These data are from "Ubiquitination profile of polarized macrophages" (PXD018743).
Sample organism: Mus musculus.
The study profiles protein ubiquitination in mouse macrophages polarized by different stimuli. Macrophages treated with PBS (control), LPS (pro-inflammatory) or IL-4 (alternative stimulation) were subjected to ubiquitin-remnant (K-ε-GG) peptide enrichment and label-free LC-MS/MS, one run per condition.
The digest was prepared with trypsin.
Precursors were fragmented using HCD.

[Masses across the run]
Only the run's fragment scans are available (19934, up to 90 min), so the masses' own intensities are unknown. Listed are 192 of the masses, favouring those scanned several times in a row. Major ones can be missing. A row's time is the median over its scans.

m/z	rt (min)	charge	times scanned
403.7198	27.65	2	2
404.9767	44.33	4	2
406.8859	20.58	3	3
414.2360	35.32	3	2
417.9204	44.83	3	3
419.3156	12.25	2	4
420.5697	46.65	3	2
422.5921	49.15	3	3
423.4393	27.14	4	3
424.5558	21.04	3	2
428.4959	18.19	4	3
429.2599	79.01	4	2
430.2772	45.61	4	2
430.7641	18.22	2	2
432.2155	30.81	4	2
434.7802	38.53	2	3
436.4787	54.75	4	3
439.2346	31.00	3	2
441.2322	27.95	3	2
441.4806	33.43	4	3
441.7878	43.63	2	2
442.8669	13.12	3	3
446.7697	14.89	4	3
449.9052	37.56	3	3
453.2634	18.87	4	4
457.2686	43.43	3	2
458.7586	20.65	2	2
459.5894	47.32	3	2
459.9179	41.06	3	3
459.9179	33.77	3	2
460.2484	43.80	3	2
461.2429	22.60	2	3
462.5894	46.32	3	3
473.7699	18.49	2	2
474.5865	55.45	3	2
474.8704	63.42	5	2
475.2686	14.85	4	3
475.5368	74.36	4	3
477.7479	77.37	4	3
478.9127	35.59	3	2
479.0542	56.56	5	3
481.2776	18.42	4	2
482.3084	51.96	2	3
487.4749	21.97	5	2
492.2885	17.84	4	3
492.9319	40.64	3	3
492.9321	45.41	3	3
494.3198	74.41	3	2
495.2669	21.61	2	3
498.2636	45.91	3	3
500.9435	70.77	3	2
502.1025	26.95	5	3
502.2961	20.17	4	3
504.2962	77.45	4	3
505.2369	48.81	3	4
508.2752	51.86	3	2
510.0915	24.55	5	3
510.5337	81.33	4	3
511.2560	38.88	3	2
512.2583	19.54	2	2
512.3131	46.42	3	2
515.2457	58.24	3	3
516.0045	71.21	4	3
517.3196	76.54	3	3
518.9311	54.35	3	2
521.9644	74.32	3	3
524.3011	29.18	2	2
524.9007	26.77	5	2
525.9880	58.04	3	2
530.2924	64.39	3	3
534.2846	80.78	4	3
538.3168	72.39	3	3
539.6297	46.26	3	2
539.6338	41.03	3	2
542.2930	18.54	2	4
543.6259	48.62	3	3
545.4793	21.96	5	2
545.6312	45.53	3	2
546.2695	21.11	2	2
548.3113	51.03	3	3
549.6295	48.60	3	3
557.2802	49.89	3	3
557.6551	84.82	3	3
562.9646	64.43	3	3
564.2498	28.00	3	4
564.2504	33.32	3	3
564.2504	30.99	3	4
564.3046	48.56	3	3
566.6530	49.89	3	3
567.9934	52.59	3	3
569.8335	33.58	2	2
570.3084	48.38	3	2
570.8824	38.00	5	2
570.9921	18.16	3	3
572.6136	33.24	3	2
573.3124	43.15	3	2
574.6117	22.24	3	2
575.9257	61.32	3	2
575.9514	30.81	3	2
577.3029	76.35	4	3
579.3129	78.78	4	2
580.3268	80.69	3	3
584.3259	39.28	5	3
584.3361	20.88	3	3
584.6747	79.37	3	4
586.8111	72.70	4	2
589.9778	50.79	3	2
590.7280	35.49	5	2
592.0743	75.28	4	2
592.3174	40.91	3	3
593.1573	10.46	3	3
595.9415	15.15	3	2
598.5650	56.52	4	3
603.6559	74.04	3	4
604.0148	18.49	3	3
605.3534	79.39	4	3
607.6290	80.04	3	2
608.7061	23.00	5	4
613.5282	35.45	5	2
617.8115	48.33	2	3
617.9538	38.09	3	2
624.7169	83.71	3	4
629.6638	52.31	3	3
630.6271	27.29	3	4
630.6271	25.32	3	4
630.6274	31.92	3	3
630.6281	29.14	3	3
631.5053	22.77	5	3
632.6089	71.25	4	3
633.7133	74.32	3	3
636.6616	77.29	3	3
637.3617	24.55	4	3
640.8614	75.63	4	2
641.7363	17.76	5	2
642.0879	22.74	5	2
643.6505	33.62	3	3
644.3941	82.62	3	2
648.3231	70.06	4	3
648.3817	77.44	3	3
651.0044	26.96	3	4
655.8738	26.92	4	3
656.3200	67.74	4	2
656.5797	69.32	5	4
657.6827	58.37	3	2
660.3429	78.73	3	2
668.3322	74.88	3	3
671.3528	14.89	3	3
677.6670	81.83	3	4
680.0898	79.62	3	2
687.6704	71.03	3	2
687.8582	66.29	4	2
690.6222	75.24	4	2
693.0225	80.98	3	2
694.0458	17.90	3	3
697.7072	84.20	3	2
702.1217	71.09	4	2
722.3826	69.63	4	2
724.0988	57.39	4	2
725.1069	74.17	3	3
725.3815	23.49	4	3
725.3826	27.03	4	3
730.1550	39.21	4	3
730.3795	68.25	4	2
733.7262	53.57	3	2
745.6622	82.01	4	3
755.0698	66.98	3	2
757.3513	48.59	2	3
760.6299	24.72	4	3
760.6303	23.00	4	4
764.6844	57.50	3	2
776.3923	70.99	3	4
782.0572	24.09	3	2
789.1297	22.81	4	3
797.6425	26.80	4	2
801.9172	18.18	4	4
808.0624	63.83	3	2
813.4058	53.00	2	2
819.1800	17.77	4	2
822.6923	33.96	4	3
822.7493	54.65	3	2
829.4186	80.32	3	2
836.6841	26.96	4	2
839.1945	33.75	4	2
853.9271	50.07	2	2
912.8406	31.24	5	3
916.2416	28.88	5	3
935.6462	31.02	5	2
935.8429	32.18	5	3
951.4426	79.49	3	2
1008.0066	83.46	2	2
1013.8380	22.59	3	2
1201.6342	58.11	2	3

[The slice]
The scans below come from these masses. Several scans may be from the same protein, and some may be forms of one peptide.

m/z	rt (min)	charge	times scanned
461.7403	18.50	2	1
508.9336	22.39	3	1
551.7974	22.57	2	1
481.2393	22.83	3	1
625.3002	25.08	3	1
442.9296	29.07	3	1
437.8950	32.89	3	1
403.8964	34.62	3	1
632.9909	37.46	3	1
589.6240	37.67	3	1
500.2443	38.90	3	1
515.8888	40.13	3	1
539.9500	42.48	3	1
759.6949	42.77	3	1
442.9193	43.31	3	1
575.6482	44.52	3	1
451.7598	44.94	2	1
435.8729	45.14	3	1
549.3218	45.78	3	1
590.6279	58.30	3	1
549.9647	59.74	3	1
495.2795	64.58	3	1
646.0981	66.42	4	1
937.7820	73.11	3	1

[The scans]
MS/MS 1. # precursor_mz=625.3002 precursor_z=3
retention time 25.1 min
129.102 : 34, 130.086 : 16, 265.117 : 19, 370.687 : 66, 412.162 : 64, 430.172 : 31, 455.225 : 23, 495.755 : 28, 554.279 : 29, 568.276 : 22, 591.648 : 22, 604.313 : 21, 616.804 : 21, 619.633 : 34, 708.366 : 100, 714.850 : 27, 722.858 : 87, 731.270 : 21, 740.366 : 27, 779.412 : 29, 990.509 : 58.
Matched peaks: y5 708.366, y6 +A 779.412, y8 +PN 990.509, y8^2 495.755, y12^2 722.858, b3 +EYH 430.172, y1-18 129.102, y1-17 130.086, b3-18 412.162, a2 265.117, p-17^3 619.633, PDKN internal 455.225
Match: EYHPDKNPNAGDK(+114.04)FK (highly likely)

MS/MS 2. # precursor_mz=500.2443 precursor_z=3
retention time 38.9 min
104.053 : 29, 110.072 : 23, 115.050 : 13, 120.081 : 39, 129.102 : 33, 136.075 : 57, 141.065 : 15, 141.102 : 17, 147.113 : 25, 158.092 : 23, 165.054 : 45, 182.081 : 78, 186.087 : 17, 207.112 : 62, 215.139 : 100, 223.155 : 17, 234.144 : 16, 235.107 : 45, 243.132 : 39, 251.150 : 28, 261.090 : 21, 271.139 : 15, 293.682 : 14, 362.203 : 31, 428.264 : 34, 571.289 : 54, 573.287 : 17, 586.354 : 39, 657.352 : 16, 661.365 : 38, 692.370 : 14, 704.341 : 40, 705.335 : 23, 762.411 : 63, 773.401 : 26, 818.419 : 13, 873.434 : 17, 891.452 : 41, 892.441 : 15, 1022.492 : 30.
Matched peaks: y1 +K 147.113, y2 +S 234.144, y4 +GA 362.203, y6 +GK(+114.04) 661.365, y7 +T 762.411, y8 +E 891.452, y9 +M 1022.492, b2 +LE 243.132, y1-18 129.102, y8-18 873.434, a2 215.139, imm M 104.053, imm F 120.081
Match: LESFMETGK(+114.04)GASK (almost certain)

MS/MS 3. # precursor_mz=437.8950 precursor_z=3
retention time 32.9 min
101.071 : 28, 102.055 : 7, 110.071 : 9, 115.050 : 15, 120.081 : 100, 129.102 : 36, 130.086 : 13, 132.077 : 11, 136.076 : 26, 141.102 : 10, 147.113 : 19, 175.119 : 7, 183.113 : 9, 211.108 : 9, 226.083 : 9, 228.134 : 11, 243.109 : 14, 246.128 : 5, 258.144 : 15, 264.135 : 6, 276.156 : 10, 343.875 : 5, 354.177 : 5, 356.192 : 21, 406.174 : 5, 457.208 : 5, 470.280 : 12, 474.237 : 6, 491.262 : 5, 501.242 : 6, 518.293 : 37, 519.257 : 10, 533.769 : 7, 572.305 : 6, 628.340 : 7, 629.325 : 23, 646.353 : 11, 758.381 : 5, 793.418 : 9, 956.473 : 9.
Matched peaks: y1 +K 147.113, y2 +E 276.156, y3 +K(+114.04) 518.293, y4 +Q 646.353, y5 +F 793.418, y6 +Y 956.473, b2 +LN 228.134, b3 +Q 356.192, b4 +Y 519.257, y1-18 129.102, y1-17 130.086, y2-18 258.144, y4-18 628.340, y4-17 629.325, y7-18^2 533.769, b2-17 211.108, b4-18 501.242, a4 491.262, NQ internal 243.109, NQY internal 406.174, imm Q 101.071, imm E 102.055, imm F 120.081, imm Y 136.076
Match: LNQYFQK(+114.04)EK (almost certain)

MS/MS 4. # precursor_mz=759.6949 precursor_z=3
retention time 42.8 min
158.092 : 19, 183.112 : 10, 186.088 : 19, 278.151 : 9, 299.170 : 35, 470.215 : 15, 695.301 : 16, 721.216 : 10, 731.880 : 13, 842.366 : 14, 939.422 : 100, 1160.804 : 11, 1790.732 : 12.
Matched peaks: y2 +MK 278.151, y6 695.301, y7 +F 842.366, y8 +P 939.422, y8^2 470.215, b2 +NA 186.088, b3 +L 299.170, a2 158.092
Match: NALIHK(+114.04)SSVNC(+57.02)PFSSQDMK (highly likely)

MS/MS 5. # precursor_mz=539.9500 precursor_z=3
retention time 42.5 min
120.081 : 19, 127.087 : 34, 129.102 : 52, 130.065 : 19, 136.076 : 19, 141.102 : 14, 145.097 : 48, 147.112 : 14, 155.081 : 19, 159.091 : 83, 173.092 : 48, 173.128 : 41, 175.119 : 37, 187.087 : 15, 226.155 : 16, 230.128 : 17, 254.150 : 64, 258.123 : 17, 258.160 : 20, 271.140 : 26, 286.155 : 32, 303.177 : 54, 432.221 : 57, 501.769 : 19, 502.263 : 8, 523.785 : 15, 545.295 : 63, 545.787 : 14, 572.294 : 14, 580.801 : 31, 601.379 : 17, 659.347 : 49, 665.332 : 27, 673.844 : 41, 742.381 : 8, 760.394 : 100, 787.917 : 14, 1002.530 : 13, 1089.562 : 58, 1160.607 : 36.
Matched peaks: y1 +R 175.119, y2 +Q 303.177, y3 +E 432.221, y5 +NL 659.347, y6 +T 760.394, y7 +K(+114.04) 1002.530, y7^2 501.769, y8 +S 1089.562, y9 +A 1160.607, y9^2 580.801, y10^2 +W 673.844, b2 +AT 173.092, y2-17 286.155, y6-18 742.381, y9-17^2 572.294, y10-17^2 665.332, b2-18 155.081, b3-18 254.150, a2 145.097, WA-28 internal 230.128, WA internal 258.123, ASK(+114.04)T internal 502.263, imm W 159.091
Match: ATVWASK(+114.04)TNLEQR (almost certain)

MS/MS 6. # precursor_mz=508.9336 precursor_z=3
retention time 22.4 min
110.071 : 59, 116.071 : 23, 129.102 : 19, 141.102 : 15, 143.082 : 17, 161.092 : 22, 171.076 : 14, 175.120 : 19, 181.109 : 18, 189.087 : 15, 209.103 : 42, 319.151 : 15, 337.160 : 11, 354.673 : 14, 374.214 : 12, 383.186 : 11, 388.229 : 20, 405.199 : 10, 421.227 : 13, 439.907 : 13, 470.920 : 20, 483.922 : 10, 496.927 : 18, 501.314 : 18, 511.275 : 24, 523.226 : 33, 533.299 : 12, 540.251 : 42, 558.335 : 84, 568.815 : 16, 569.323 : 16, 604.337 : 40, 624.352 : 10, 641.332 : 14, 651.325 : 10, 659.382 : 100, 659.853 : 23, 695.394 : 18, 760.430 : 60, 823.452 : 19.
Matched peaks: y1 +R 175.120, y3 +NV 388.229, y4 +I 501.314, y5 +G 558.335, y6 +T 659.382, y7 +T 760.430, b2 +HA 209.103, b3 +Q 337.160, b5 +GE 523.226, b6^2 +K(+114.04) 383.186, b3-18 319.151, a2 181.109, imm H 110.071
Match: HAQGEK(+114.04)TTGINVR (almost certain)

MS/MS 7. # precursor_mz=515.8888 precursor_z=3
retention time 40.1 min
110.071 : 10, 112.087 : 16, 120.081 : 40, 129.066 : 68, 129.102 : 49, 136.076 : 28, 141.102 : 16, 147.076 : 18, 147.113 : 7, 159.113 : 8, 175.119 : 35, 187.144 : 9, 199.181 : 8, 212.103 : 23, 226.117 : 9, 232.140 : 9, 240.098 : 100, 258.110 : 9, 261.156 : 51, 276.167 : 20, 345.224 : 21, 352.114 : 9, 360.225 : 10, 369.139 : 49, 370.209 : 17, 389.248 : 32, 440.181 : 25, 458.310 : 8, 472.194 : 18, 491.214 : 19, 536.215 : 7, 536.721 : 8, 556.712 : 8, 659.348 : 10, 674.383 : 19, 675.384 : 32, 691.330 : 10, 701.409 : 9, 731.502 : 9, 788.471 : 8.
Matched peaks: -
Match: no reliable match

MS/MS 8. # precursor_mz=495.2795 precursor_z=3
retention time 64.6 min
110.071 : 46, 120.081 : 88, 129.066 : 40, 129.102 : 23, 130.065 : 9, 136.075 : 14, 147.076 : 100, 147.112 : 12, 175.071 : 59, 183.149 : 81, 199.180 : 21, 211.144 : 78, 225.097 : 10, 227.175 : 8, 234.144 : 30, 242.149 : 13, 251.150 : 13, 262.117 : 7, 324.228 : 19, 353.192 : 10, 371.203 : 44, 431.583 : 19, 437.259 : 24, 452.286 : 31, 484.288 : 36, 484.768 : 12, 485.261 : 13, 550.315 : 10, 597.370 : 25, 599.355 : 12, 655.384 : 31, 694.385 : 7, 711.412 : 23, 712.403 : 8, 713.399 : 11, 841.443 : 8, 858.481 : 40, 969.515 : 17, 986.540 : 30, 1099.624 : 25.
Matched peaks: y1 +K 147.112, y2 +S 234.144, y3 +H 371.203, y4 +L 484.288, y5 +L 597.370, y6 +N 711.412, y7 +F 858.481, y8 +Q 986.540, y9 +I 1099.624, y9^2 550.315, y11^2 +PL 655.384, y11^3 437.259, b2 +SS 175.071, y1-18 129.102, y3-18 353.192, y6-17 694.385, y8-17 969.515, y8-18^2 484.768, y8-17^2 485.261, a2 147.076, PL-28 internal 183.149, LI-28 internal 199.180, PL internal 211.144, HS internal 225.097, LI internal 227.175, IQ internal 242.149, LH internal 251.150, FN internal 262.117, PLI internal 324.228, PLIQ internal 452.286, PLIQF internal 599.355, PLIQFN internal 713.399, imm H 110.071, imm F 120.081
Match: SSPLIQFNLLHSK (almost certain)

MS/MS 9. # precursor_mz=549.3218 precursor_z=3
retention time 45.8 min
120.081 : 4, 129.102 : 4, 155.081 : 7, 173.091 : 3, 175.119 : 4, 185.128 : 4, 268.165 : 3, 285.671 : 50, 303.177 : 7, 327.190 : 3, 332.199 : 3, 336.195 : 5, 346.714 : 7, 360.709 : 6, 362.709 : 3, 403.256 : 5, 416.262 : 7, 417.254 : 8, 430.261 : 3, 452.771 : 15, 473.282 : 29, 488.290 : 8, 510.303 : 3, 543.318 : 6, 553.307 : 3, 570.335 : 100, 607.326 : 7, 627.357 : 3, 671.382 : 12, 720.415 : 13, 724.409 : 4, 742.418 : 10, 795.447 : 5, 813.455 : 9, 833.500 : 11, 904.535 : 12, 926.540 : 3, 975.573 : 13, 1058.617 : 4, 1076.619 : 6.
Matched peaks: y1 +R 175.119, y3 +AG 303.177, y4 +L 416.262, y5 +G 473.282, y6 +P 570.335, y6^2 285.671, y7 +T 671.382, y7^2 336.195, y8 +A 742.418, y9 +A 813.455, y10 +L 926.540, b5 607.326, b6 +L 720.415, b6^2 360.709, b7 +L 833.500, b7^2 417.254, b8 +A 904.535, b8^2 452.771, b9 +A 975.573, b9^2 488.290, b10 +T 1076.619, y6-17 553.307, y7-18^2 327.190, y8-18 724.409, y8-18^2 362.709, y9-18 795.447, b10-18 1058.617, p-18^3 543.318, PG internal 155.081, AT internal 173.091, LA internal 185.128, PGL internal 268.165
Match: GK(+114.04)GHLLLAATPGLAGR (almost certain)

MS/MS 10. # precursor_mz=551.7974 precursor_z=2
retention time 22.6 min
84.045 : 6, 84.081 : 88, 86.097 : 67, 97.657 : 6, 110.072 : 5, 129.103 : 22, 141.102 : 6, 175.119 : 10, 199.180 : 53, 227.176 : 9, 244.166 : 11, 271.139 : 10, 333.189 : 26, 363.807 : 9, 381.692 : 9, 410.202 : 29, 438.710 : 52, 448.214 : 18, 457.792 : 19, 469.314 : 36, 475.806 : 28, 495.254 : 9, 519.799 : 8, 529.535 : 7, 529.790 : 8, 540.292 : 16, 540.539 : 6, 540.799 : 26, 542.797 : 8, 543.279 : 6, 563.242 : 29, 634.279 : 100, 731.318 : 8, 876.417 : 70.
Matched peaks: y1 +R 175.119, y3 +SA 333.189, y4 +D 448.214, y5 +D 563.242, y6 +A 634.279, y7 +K(+114.04) 876.417, y7^2 438.710, y8^2 +L 495.254, b2 +LL 227.176, b3 +K(+114.04) 469.314, a2 199.180, p-17^2 543.279, imm L/I 86.097
Match: LLK(+114.04)ADDSAR (almost certain)

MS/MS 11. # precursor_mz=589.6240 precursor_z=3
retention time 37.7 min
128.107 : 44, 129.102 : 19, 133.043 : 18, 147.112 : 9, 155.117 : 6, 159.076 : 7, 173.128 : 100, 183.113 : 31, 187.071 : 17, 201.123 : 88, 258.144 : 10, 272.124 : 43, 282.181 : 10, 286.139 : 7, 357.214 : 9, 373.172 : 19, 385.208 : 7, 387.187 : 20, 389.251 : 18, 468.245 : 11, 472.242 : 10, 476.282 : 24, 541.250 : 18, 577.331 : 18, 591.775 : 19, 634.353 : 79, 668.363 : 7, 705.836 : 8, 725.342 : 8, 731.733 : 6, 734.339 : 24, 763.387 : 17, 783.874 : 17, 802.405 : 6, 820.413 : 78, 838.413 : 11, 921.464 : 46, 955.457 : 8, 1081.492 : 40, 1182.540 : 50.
Matched peaks: y1 +K 147.112, y2 +K(+114.04) 389.251, y3 +S 476.282, y4 +T 577.331, y5 +G 634.353, y6 +E 763.387, y7 +G 820.413, y8 +T 921.464, y9 +C(+57.02) 1081.492, y9^2 541.250, y10 +T 1182.540, y10^2 591.775, y12^2 +DI 705.836, y13^2 +G 734.339, y14^2 +V 783.874, b2 +VT 201.123, b4 +VG 357.214, b5 +D 472.242, y1-18 129.102, y7-18 802.405, y13-18^2 725.342, b2-18 183.113, b3-18 282.181, b7-18 668.363, a2 173.128, TG internal 159.076, GE internal 187.071, TVG internal 258.144, VGD internal 272.124, GDI internal 286.139, TVGD internal 373.172, VGDI internal 385.208, GDIT internal 387.187, imm C(cam) 133.043
Match: VTVGDITC(+57.02)TGEGTSK(+114.04)K (almost certain)

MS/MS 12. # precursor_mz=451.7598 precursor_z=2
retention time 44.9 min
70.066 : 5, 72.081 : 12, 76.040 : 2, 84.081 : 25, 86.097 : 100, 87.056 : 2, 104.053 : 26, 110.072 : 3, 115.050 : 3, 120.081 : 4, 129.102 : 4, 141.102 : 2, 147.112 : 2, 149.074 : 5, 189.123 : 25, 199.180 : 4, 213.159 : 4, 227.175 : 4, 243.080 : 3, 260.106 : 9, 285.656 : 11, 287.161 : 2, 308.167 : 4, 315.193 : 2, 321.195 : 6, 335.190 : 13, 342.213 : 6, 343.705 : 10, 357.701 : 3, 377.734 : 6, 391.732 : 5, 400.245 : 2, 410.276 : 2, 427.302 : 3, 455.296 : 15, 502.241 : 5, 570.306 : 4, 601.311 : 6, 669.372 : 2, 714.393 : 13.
Matched peaks: y1 +G 76.040, y2 +L 189.123, b2 +MQ 260.106, b3 +K(+114.04) 502.241, b4 +V 601.311, b5 +L 714.393, b5^2 357.701, b2-17 243.080, LL-28 internal 199.180, VL internal 213.159, LL internal 227.175, K(+114.04)V internal 342.213, K(+114.04)VL internal 455.296, imm V 72.081, imm L/I 86.097, imm M 104.053
Match: MQK(+114.04)VLLG (almost certain)

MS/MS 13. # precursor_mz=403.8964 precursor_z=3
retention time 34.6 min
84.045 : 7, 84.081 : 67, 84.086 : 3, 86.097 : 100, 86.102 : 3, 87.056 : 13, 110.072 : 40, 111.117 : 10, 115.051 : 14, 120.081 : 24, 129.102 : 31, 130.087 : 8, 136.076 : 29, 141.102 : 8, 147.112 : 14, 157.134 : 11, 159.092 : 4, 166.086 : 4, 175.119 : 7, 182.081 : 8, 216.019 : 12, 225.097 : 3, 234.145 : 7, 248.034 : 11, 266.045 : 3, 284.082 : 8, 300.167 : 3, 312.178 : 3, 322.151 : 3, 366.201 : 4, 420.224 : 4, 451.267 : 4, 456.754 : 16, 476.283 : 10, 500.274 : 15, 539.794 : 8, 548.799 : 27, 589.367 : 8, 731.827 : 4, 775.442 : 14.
Matched peaks: y1 +K 147.112, y2 +S 234.145, y3 +K(+114.04) 476.283, y4 +L 589.367, y5 +W 775.442, y6^2 +H 456.754, y7^2 +S 500.274, y8^2 +P 548.799, y8^3 366.201, y1-18 129.102, y1-17 130.087, y8-18^2 539.794, SH internal 225.097, PSH internal 322.151, imm K-17 84.081, imm L/I 86.097, imm H 110.072, imm W 159.092
Match: LPSHWLK(+114.04)SK (almost certain)

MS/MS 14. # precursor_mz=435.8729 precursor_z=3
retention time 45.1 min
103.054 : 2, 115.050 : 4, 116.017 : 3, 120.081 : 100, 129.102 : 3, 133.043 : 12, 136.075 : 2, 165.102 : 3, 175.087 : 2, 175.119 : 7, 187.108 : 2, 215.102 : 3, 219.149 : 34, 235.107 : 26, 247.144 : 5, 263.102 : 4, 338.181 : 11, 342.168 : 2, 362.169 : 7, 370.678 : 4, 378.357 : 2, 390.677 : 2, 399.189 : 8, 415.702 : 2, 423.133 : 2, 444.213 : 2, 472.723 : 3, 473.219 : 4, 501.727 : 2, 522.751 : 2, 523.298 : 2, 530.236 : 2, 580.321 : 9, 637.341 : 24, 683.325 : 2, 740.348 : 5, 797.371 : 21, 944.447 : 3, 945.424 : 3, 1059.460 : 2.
Matched peaks: y1 +R 175.119, y2 +Y 338.181, y3 +K(+114.04) 580.321, y4 +G 637.341, y5 +C(+57.02) 797.371, y5^2 399.189, y6 +F 944.447, y6^2 472.723, y7 +D 1059.460, y7^2 530.236, b2 +FV 247.144, b3 +D 362.169, y5-17^2 390.677, a2 219.149, VD-28 internal 187.108, VD internal 215.102, DF-28 internal 235.107, DF internal 263.102, DFC(+57.02) internal 423.133, imm F 120.081, imm C(cam) 133.043, imm Y 136.075
Match: FVDFC(+57.02)GK(+114.04)YR (almost certain)

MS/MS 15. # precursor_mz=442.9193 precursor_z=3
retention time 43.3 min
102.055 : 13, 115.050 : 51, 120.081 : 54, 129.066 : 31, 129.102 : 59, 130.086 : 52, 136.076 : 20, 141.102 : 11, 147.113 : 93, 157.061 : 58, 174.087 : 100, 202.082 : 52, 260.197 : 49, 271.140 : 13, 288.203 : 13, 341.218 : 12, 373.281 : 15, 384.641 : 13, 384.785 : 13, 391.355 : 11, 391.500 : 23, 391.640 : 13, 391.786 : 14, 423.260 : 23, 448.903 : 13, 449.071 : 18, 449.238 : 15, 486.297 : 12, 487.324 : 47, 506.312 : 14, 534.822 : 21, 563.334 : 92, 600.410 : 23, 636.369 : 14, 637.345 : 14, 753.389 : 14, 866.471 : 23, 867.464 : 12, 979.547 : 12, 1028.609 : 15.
Matched peaks: y1 +K 147.113, y2 +L 260.197, y3 +L 373.281, y4 +N 487.324, y5 +I 600.410, y7^2 +EK(+114.04) 486.297, y8 +G 1028.609, y9^2 +P 563.334, b2 +NS 202.082, y1-18 129.102, y1-17 130.086, a2 174.087, a3 271.140, INL internal 341.218, PGEK(+114.04)IN internal 753.389, imm E 102.055
Match: NSPGEK(+114.04)INLLK (almost certain)

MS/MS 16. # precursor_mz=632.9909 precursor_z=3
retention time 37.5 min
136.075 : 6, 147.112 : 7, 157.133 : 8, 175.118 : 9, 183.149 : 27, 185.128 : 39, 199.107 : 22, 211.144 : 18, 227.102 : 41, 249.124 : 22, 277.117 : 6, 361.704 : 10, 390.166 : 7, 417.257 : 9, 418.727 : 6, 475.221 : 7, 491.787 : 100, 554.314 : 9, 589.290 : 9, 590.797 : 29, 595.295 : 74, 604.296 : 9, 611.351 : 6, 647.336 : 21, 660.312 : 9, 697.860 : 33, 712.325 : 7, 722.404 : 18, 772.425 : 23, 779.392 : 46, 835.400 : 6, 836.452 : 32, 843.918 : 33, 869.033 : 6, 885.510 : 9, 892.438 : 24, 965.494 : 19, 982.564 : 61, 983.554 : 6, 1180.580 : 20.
Matched peaks: y1 +R 175.118, y2 +K(+114.04) 417.257, y3 +H 554.314, y5 +PA 722.404, y5^2 361.704, y7 +GG 836.452, y7^2 418.727, y8 +E 965.494, y10 +SQ 1180.580, y10^2 590.797, y11^2 +L 647.336, y12^2 +T 697.860, y13^2 +Y 779.392, y14^2 +E 843.918, y15^2 +P 892.438, y15^3 595.295, b2 +LP 211.144, b5 +EYT 604.296, y14-17^2 835.400, a2 183.149, PE-28 internal 199.107, PE internal 227.102, PEY internal 390.166, imm Y 136.075
Match: LPEYTLSQEGGPAHK(+114.04)R (almost certain)

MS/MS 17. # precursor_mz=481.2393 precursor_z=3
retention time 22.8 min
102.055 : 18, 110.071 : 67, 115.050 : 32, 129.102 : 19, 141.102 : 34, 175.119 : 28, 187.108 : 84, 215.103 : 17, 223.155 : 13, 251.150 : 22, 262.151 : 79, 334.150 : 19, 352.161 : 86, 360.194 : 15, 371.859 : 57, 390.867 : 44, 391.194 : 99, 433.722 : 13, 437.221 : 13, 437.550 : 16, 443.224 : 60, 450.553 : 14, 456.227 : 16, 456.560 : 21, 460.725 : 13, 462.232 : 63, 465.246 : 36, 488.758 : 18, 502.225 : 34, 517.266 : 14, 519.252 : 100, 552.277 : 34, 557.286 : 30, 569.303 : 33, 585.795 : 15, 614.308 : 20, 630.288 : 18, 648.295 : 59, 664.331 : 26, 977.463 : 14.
Matched peaks: y1 +R 175.119, y2 +S 262.151, y3 +E 391.194, y4 +Q 519.252, y5 +E 648.295, y7 +SK(+114.04) 977.463, y9^2 +HL 614.308, b2 +DV 215.103, b3 +H 352.161, b4 +L 465.246, b5 +S 552.277, b7^2 +K(+114.04)E 462.232, y4-17 502.225, y5-18 630.288, b3-18 334.150, a2 187.108, HL-28 internal 223.155, HL internal 251.150, imm E 102.055, imm H 110.071
Match: DVHLSK(+114.04)EQESR (almost certain)

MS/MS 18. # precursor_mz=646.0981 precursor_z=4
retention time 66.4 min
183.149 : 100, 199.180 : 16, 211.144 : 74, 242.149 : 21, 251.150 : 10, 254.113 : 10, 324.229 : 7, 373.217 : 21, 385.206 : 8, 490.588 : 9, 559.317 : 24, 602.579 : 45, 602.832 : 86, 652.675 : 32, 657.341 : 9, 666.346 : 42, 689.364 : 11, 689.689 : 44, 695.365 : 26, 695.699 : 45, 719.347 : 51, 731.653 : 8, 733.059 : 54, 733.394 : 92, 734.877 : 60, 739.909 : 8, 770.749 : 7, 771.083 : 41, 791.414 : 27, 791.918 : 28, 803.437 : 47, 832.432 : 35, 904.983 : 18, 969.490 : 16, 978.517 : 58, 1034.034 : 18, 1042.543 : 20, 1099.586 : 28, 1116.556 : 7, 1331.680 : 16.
Matched peaks: y3 +PTR 373.217, y5 +SV 559.317, y6 +C(+57.02) 719.347, y7 +L 832.432, y8 +H 969.490, y9 +F 1116.556, y11 +SK 1331.680, y11^2 666.346, y12^2 +H 734.877, y13^2 +L 791.414, y15^2 +NL 904.983, y16^2 +F 978.517, y16^3 652.675, y17^2 +Q 1042.543, y17^3 695.365, y18^3 +I 733.059, y19^3 +L 770.749, y20^4 +P 602.579, b4 385.206, y11-18^2 657.341, y17-17^2 1034.034, b3-18 254.113, PL-28 internal 183.149, PL internal 211.144, IQ internal 242.149, LH internal 251.150, PLI internal 324.229, y20^4+i 602.832, y17^3+i 695.699, y18^3+i 733.394, y13^2+i 791.918
Match: SSPLIQFNLLHSKFHLC(+57.02)SVPTR (almost certain)

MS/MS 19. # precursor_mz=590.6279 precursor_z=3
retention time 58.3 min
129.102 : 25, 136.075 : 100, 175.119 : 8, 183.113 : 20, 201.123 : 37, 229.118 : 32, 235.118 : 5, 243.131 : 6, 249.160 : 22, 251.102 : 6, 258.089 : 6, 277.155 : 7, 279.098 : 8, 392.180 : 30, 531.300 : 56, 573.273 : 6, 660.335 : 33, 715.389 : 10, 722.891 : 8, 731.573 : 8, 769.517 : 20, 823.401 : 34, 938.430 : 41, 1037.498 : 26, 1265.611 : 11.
Matched peaks: -
Match: none found

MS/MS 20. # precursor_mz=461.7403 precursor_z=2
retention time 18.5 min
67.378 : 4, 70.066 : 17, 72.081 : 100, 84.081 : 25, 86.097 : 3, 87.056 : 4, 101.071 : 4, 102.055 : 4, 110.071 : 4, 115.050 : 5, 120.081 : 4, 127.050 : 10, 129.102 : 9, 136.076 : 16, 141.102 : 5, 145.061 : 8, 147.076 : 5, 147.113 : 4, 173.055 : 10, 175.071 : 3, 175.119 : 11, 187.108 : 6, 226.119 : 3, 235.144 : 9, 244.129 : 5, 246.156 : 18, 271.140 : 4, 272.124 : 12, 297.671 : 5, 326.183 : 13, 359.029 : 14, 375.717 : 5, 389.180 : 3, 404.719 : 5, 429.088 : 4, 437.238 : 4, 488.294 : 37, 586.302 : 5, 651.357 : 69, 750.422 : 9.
Matched peaks: y1 +R 175.119, y2 +A 246.156, y3 +K(+114.04) 488.294, y4 +Y 651.357, y4^2 326.183, y5 +V 750.422, y5^2 375.717, b2 +GD 173.055, b3 +V 272.124, a2 145.061, a3 244.129, imm V 72.081, imm Y 136.076
Match: GDVYK(+114.04)AR (almost certain)

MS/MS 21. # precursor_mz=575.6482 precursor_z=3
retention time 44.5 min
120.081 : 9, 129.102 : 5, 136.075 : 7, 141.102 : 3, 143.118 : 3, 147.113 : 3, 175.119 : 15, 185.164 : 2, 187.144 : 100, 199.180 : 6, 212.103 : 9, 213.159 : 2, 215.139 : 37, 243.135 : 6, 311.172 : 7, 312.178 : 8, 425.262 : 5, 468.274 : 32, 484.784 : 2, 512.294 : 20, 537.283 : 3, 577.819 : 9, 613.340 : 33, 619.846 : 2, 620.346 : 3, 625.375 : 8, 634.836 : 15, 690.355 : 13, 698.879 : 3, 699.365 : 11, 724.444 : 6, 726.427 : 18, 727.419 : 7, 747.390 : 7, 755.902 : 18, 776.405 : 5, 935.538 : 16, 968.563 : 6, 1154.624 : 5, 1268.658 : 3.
Matched peaks: y1 +R 175.119, y2 +H 312.178, y3 +L 425.262, y4 +S 512.294, y5 +T 613.340, y6 +I 726.427, y7 +K(+114.04) 968.563, y7^2 484.784, y9 +GE 1154.624, y9^2 577.819, y10 +N 1268.658, y10^2 634.836, y11^2 +E 699.365, y12^2 +I 755.902, b2 +TL 215.139, y11-18^2 690.355, y12-17^2 747.390, a2 187.144, IE internal 243.135
Match: TLIENGEK(+114.04)ITSLHR (almost certain)

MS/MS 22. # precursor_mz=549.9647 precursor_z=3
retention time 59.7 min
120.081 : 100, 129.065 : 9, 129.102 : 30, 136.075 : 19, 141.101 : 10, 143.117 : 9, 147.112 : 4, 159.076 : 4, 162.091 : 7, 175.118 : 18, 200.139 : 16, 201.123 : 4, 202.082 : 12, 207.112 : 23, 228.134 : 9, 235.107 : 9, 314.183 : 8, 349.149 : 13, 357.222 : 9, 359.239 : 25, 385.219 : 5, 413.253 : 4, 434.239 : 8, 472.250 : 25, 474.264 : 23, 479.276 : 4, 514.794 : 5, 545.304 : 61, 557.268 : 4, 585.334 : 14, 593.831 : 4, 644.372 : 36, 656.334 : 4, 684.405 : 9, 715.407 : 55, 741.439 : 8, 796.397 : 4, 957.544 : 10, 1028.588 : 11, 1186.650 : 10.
Matched peaks: y1 +R 175.118, y3 +AI 359.239, y4 +D 474.264, y5 +A 545.304, y6 +V 644.372, y7 +A 715.407, y8 +K(+114.04) 957.544, y8^2 479.276, y9 +A 1028.588, y9^2 514.794, y11 +SA 1186.650, y11^2 593.831, b2 +FS 235.107, b3 +N 349.149, a2 207.112, SA internal 159.076, NI-28 internal 200.139, IS internal 201.123, SN internal 202.082, NI internal 228.134, AK(+114.04) internal 314.183, AAK(+114.04) internal 385.219, K(+114.04)AV internal 413.253, SAAK(+114.04) internal 472.250, imm F 120.081
Match: FSNISAAK(+114.04)AVADAIR (almost certain)

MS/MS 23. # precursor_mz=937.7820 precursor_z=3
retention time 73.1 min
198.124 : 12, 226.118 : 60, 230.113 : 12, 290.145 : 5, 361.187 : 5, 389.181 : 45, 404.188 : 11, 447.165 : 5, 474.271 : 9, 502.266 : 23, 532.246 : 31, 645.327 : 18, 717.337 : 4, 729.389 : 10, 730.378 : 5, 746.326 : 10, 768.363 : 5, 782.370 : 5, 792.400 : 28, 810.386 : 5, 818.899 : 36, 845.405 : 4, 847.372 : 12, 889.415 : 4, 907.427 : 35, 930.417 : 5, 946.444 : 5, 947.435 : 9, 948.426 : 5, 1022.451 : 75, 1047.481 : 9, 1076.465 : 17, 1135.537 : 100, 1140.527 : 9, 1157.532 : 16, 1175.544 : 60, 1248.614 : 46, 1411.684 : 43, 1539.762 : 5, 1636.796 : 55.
Matched peaks: y2 +DR 290.145, y3 +N 404.188, y4 +Q 532.246, y5 +I 645.327, y6 +F 792.400, y7 +D 907.427, y8 +D 1022.451, y9 +L 1135.537, y10 +I 1248.614, y11 +Y 1411.684, y13 +PQ 1636.796, y13^2 818.899, b3 +GAT 230.113, b5 +GC(+57.02) 447.165, b7 +GK(+114.04) 746.326, b8 +T 847.372, b9 +T 948.426, b11 +QV 1175.544, b14^2 +PQY 782.370, y7-18 889.415, y13-17^2 810.386, b9-18 930.417, b11-18 1157.532, PQ-28 internal 198.124, PQ internal 226.118, PQY internal 389.181, PQYI internal 502.266, PQYILD internal 730.378
Match: GATGC(+57.02)GK(+114.04)TTQVPQYILDDFIQNDR (almost certain)

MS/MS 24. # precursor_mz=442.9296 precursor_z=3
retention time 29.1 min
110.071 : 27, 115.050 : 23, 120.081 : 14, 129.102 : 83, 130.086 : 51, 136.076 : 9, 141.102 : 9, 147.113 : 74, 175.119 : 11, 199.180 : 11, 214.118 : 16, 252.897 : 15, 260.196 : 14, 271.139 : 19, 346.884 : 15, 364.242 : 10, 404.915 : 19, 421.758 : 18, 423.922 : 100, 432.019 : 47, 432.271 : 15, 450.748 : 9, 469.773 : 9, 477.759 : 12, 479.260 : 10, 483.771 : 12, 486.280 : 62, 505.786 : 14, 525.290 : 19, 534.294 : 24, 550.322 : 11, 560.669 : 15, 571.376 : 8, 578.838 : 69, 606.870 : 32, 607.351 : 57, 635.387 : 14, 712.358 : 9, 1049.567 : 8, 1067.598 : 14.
Matched peaks: y1 +K 147.113, y2 +I 260.196, y5 +PIT 571.376, y6^2 +R 364.242, y7^2 +D 421.758, y8^2 +E 486.280, y9^2 +K(+114.04) 607.351, b7^2 483.771, b8 +T 1067.598, b8^2 534.294, y1-18 129.102, y1-17 130.086, y8-17^2 477.759, b8-18 1049.567, b8-18^2 525.290
Match: IK(+114.04)EDRPITIK (almost certain)

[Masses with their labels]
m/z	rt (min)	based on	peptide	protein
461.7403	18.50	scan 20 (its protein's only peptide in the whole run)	GDVYK(+114.04)AR	Map4k2 (or a close relative) (rests on one peptide)
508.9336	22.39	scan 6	HAQGEK(+114.04)TTGINVR	Cct4
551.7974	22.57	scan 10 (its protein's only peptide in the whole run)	LLK(+114.04)ADDSAR	Fbxw8 (rests on one peptide)
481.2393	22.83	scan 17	DVHLSK(+114.04)EQESR	Pbrm1
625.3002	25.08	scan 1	EYHPDKNPNAGDK(+114.04)FK	Dnaja2
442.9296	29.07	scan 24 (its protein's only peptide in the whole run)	IK(+114.04)EDRPITIK	Vps28 (rests on one peptide)
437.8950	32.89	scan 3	LNQYFQK(+114.04)EK	Dhx9
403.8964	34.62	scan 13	LPSHWLK(+114.04)SK	Pbrm1
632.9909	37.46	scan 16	LPEYTLSQEGGPAHK(+114.04)R	Prkra
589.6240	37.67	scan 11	VTVGDITC(+57.02)TGEGTSK(+114.04)K	Prkra
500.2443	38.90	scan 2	LESFMETGK(+114.04)GASK	Prkra
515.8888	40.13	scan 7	not assigned	-
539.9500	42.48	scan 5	ATVWASK(+114.04)TNLEQR	Dhx9
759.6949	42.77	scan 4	NALIHK(+114.04)SSVNC(+57.02)PFSSQDMK	Dhx9
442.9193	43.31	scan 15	NSPGEK(+114.04)INLLK	Prkra
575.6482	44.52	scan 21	TLIENGEK(+114.04)ITSLHR	Nup62
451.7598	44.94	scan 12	MQK(+114.04)VLLG	Lrrc58
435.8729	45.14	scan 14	FVDFC(+57.02)GK(+114.04)YR	Lrrc58
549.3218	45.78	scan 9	GK(+114.04)GHLLLAATPGLAGR	Tapbp
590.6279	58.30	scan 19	not assigned	-
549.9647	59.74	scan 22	FSNISAAK(+114.04)AVADAIR	Cct4
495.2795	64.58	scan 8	SSPLIQFNLLHSK	Ap2a2
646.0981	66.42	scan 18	SSPLIQFNLLHSKFHLC(+57.02)SVPTR	Ap2a2
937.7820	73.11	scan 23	GATGC(+57.02)GK(+114.04)TTQVPQYILDDFIQNDR	Dhx9

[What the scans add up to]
- Scans 2, 11, 15 and 16: 4 peptides of Interferon-inducible double-stranded RNA-dependent protein kinase activator A (Prkra, Q9WTX2). These scans cover residues 70-85, 142-157, 165-177 and 220-230 of its 313 residues.
- Scans 3, 4, 5 and 23: 4 peptides of ATP-dependent RNA helicase A (Dhx9, O70133). These scans cover residues 187-195, 413-436, 751-763 and 1021-1039 of its 1380 residues.
- Scans 6 and 22: 2 peptides of T-complex protein 1 subunit delta (Cct4, P80315). These scans cover residues 35-49 and 484-496 of its 539 residues.
- Scans 8 and 18: 2 peptides of AP-2 complex subunit alpha-2 (Ap2a2, P17427). These scans cover residues 516-537 of its 938 residues.
- Scans 12 and 14: 2 peptides of Leucine-rich repeat-containing protein 58 (Lrrc58, Q3UGP9). These scans cover residues 310-318 and 360-366 of its 366 residues.
- Scans 13 and 17: 2 peptides of Protein polybromo-1 (Pbrm1, Q8BSQ9). These scans cover residues 1582-1601 of its 1634 residues.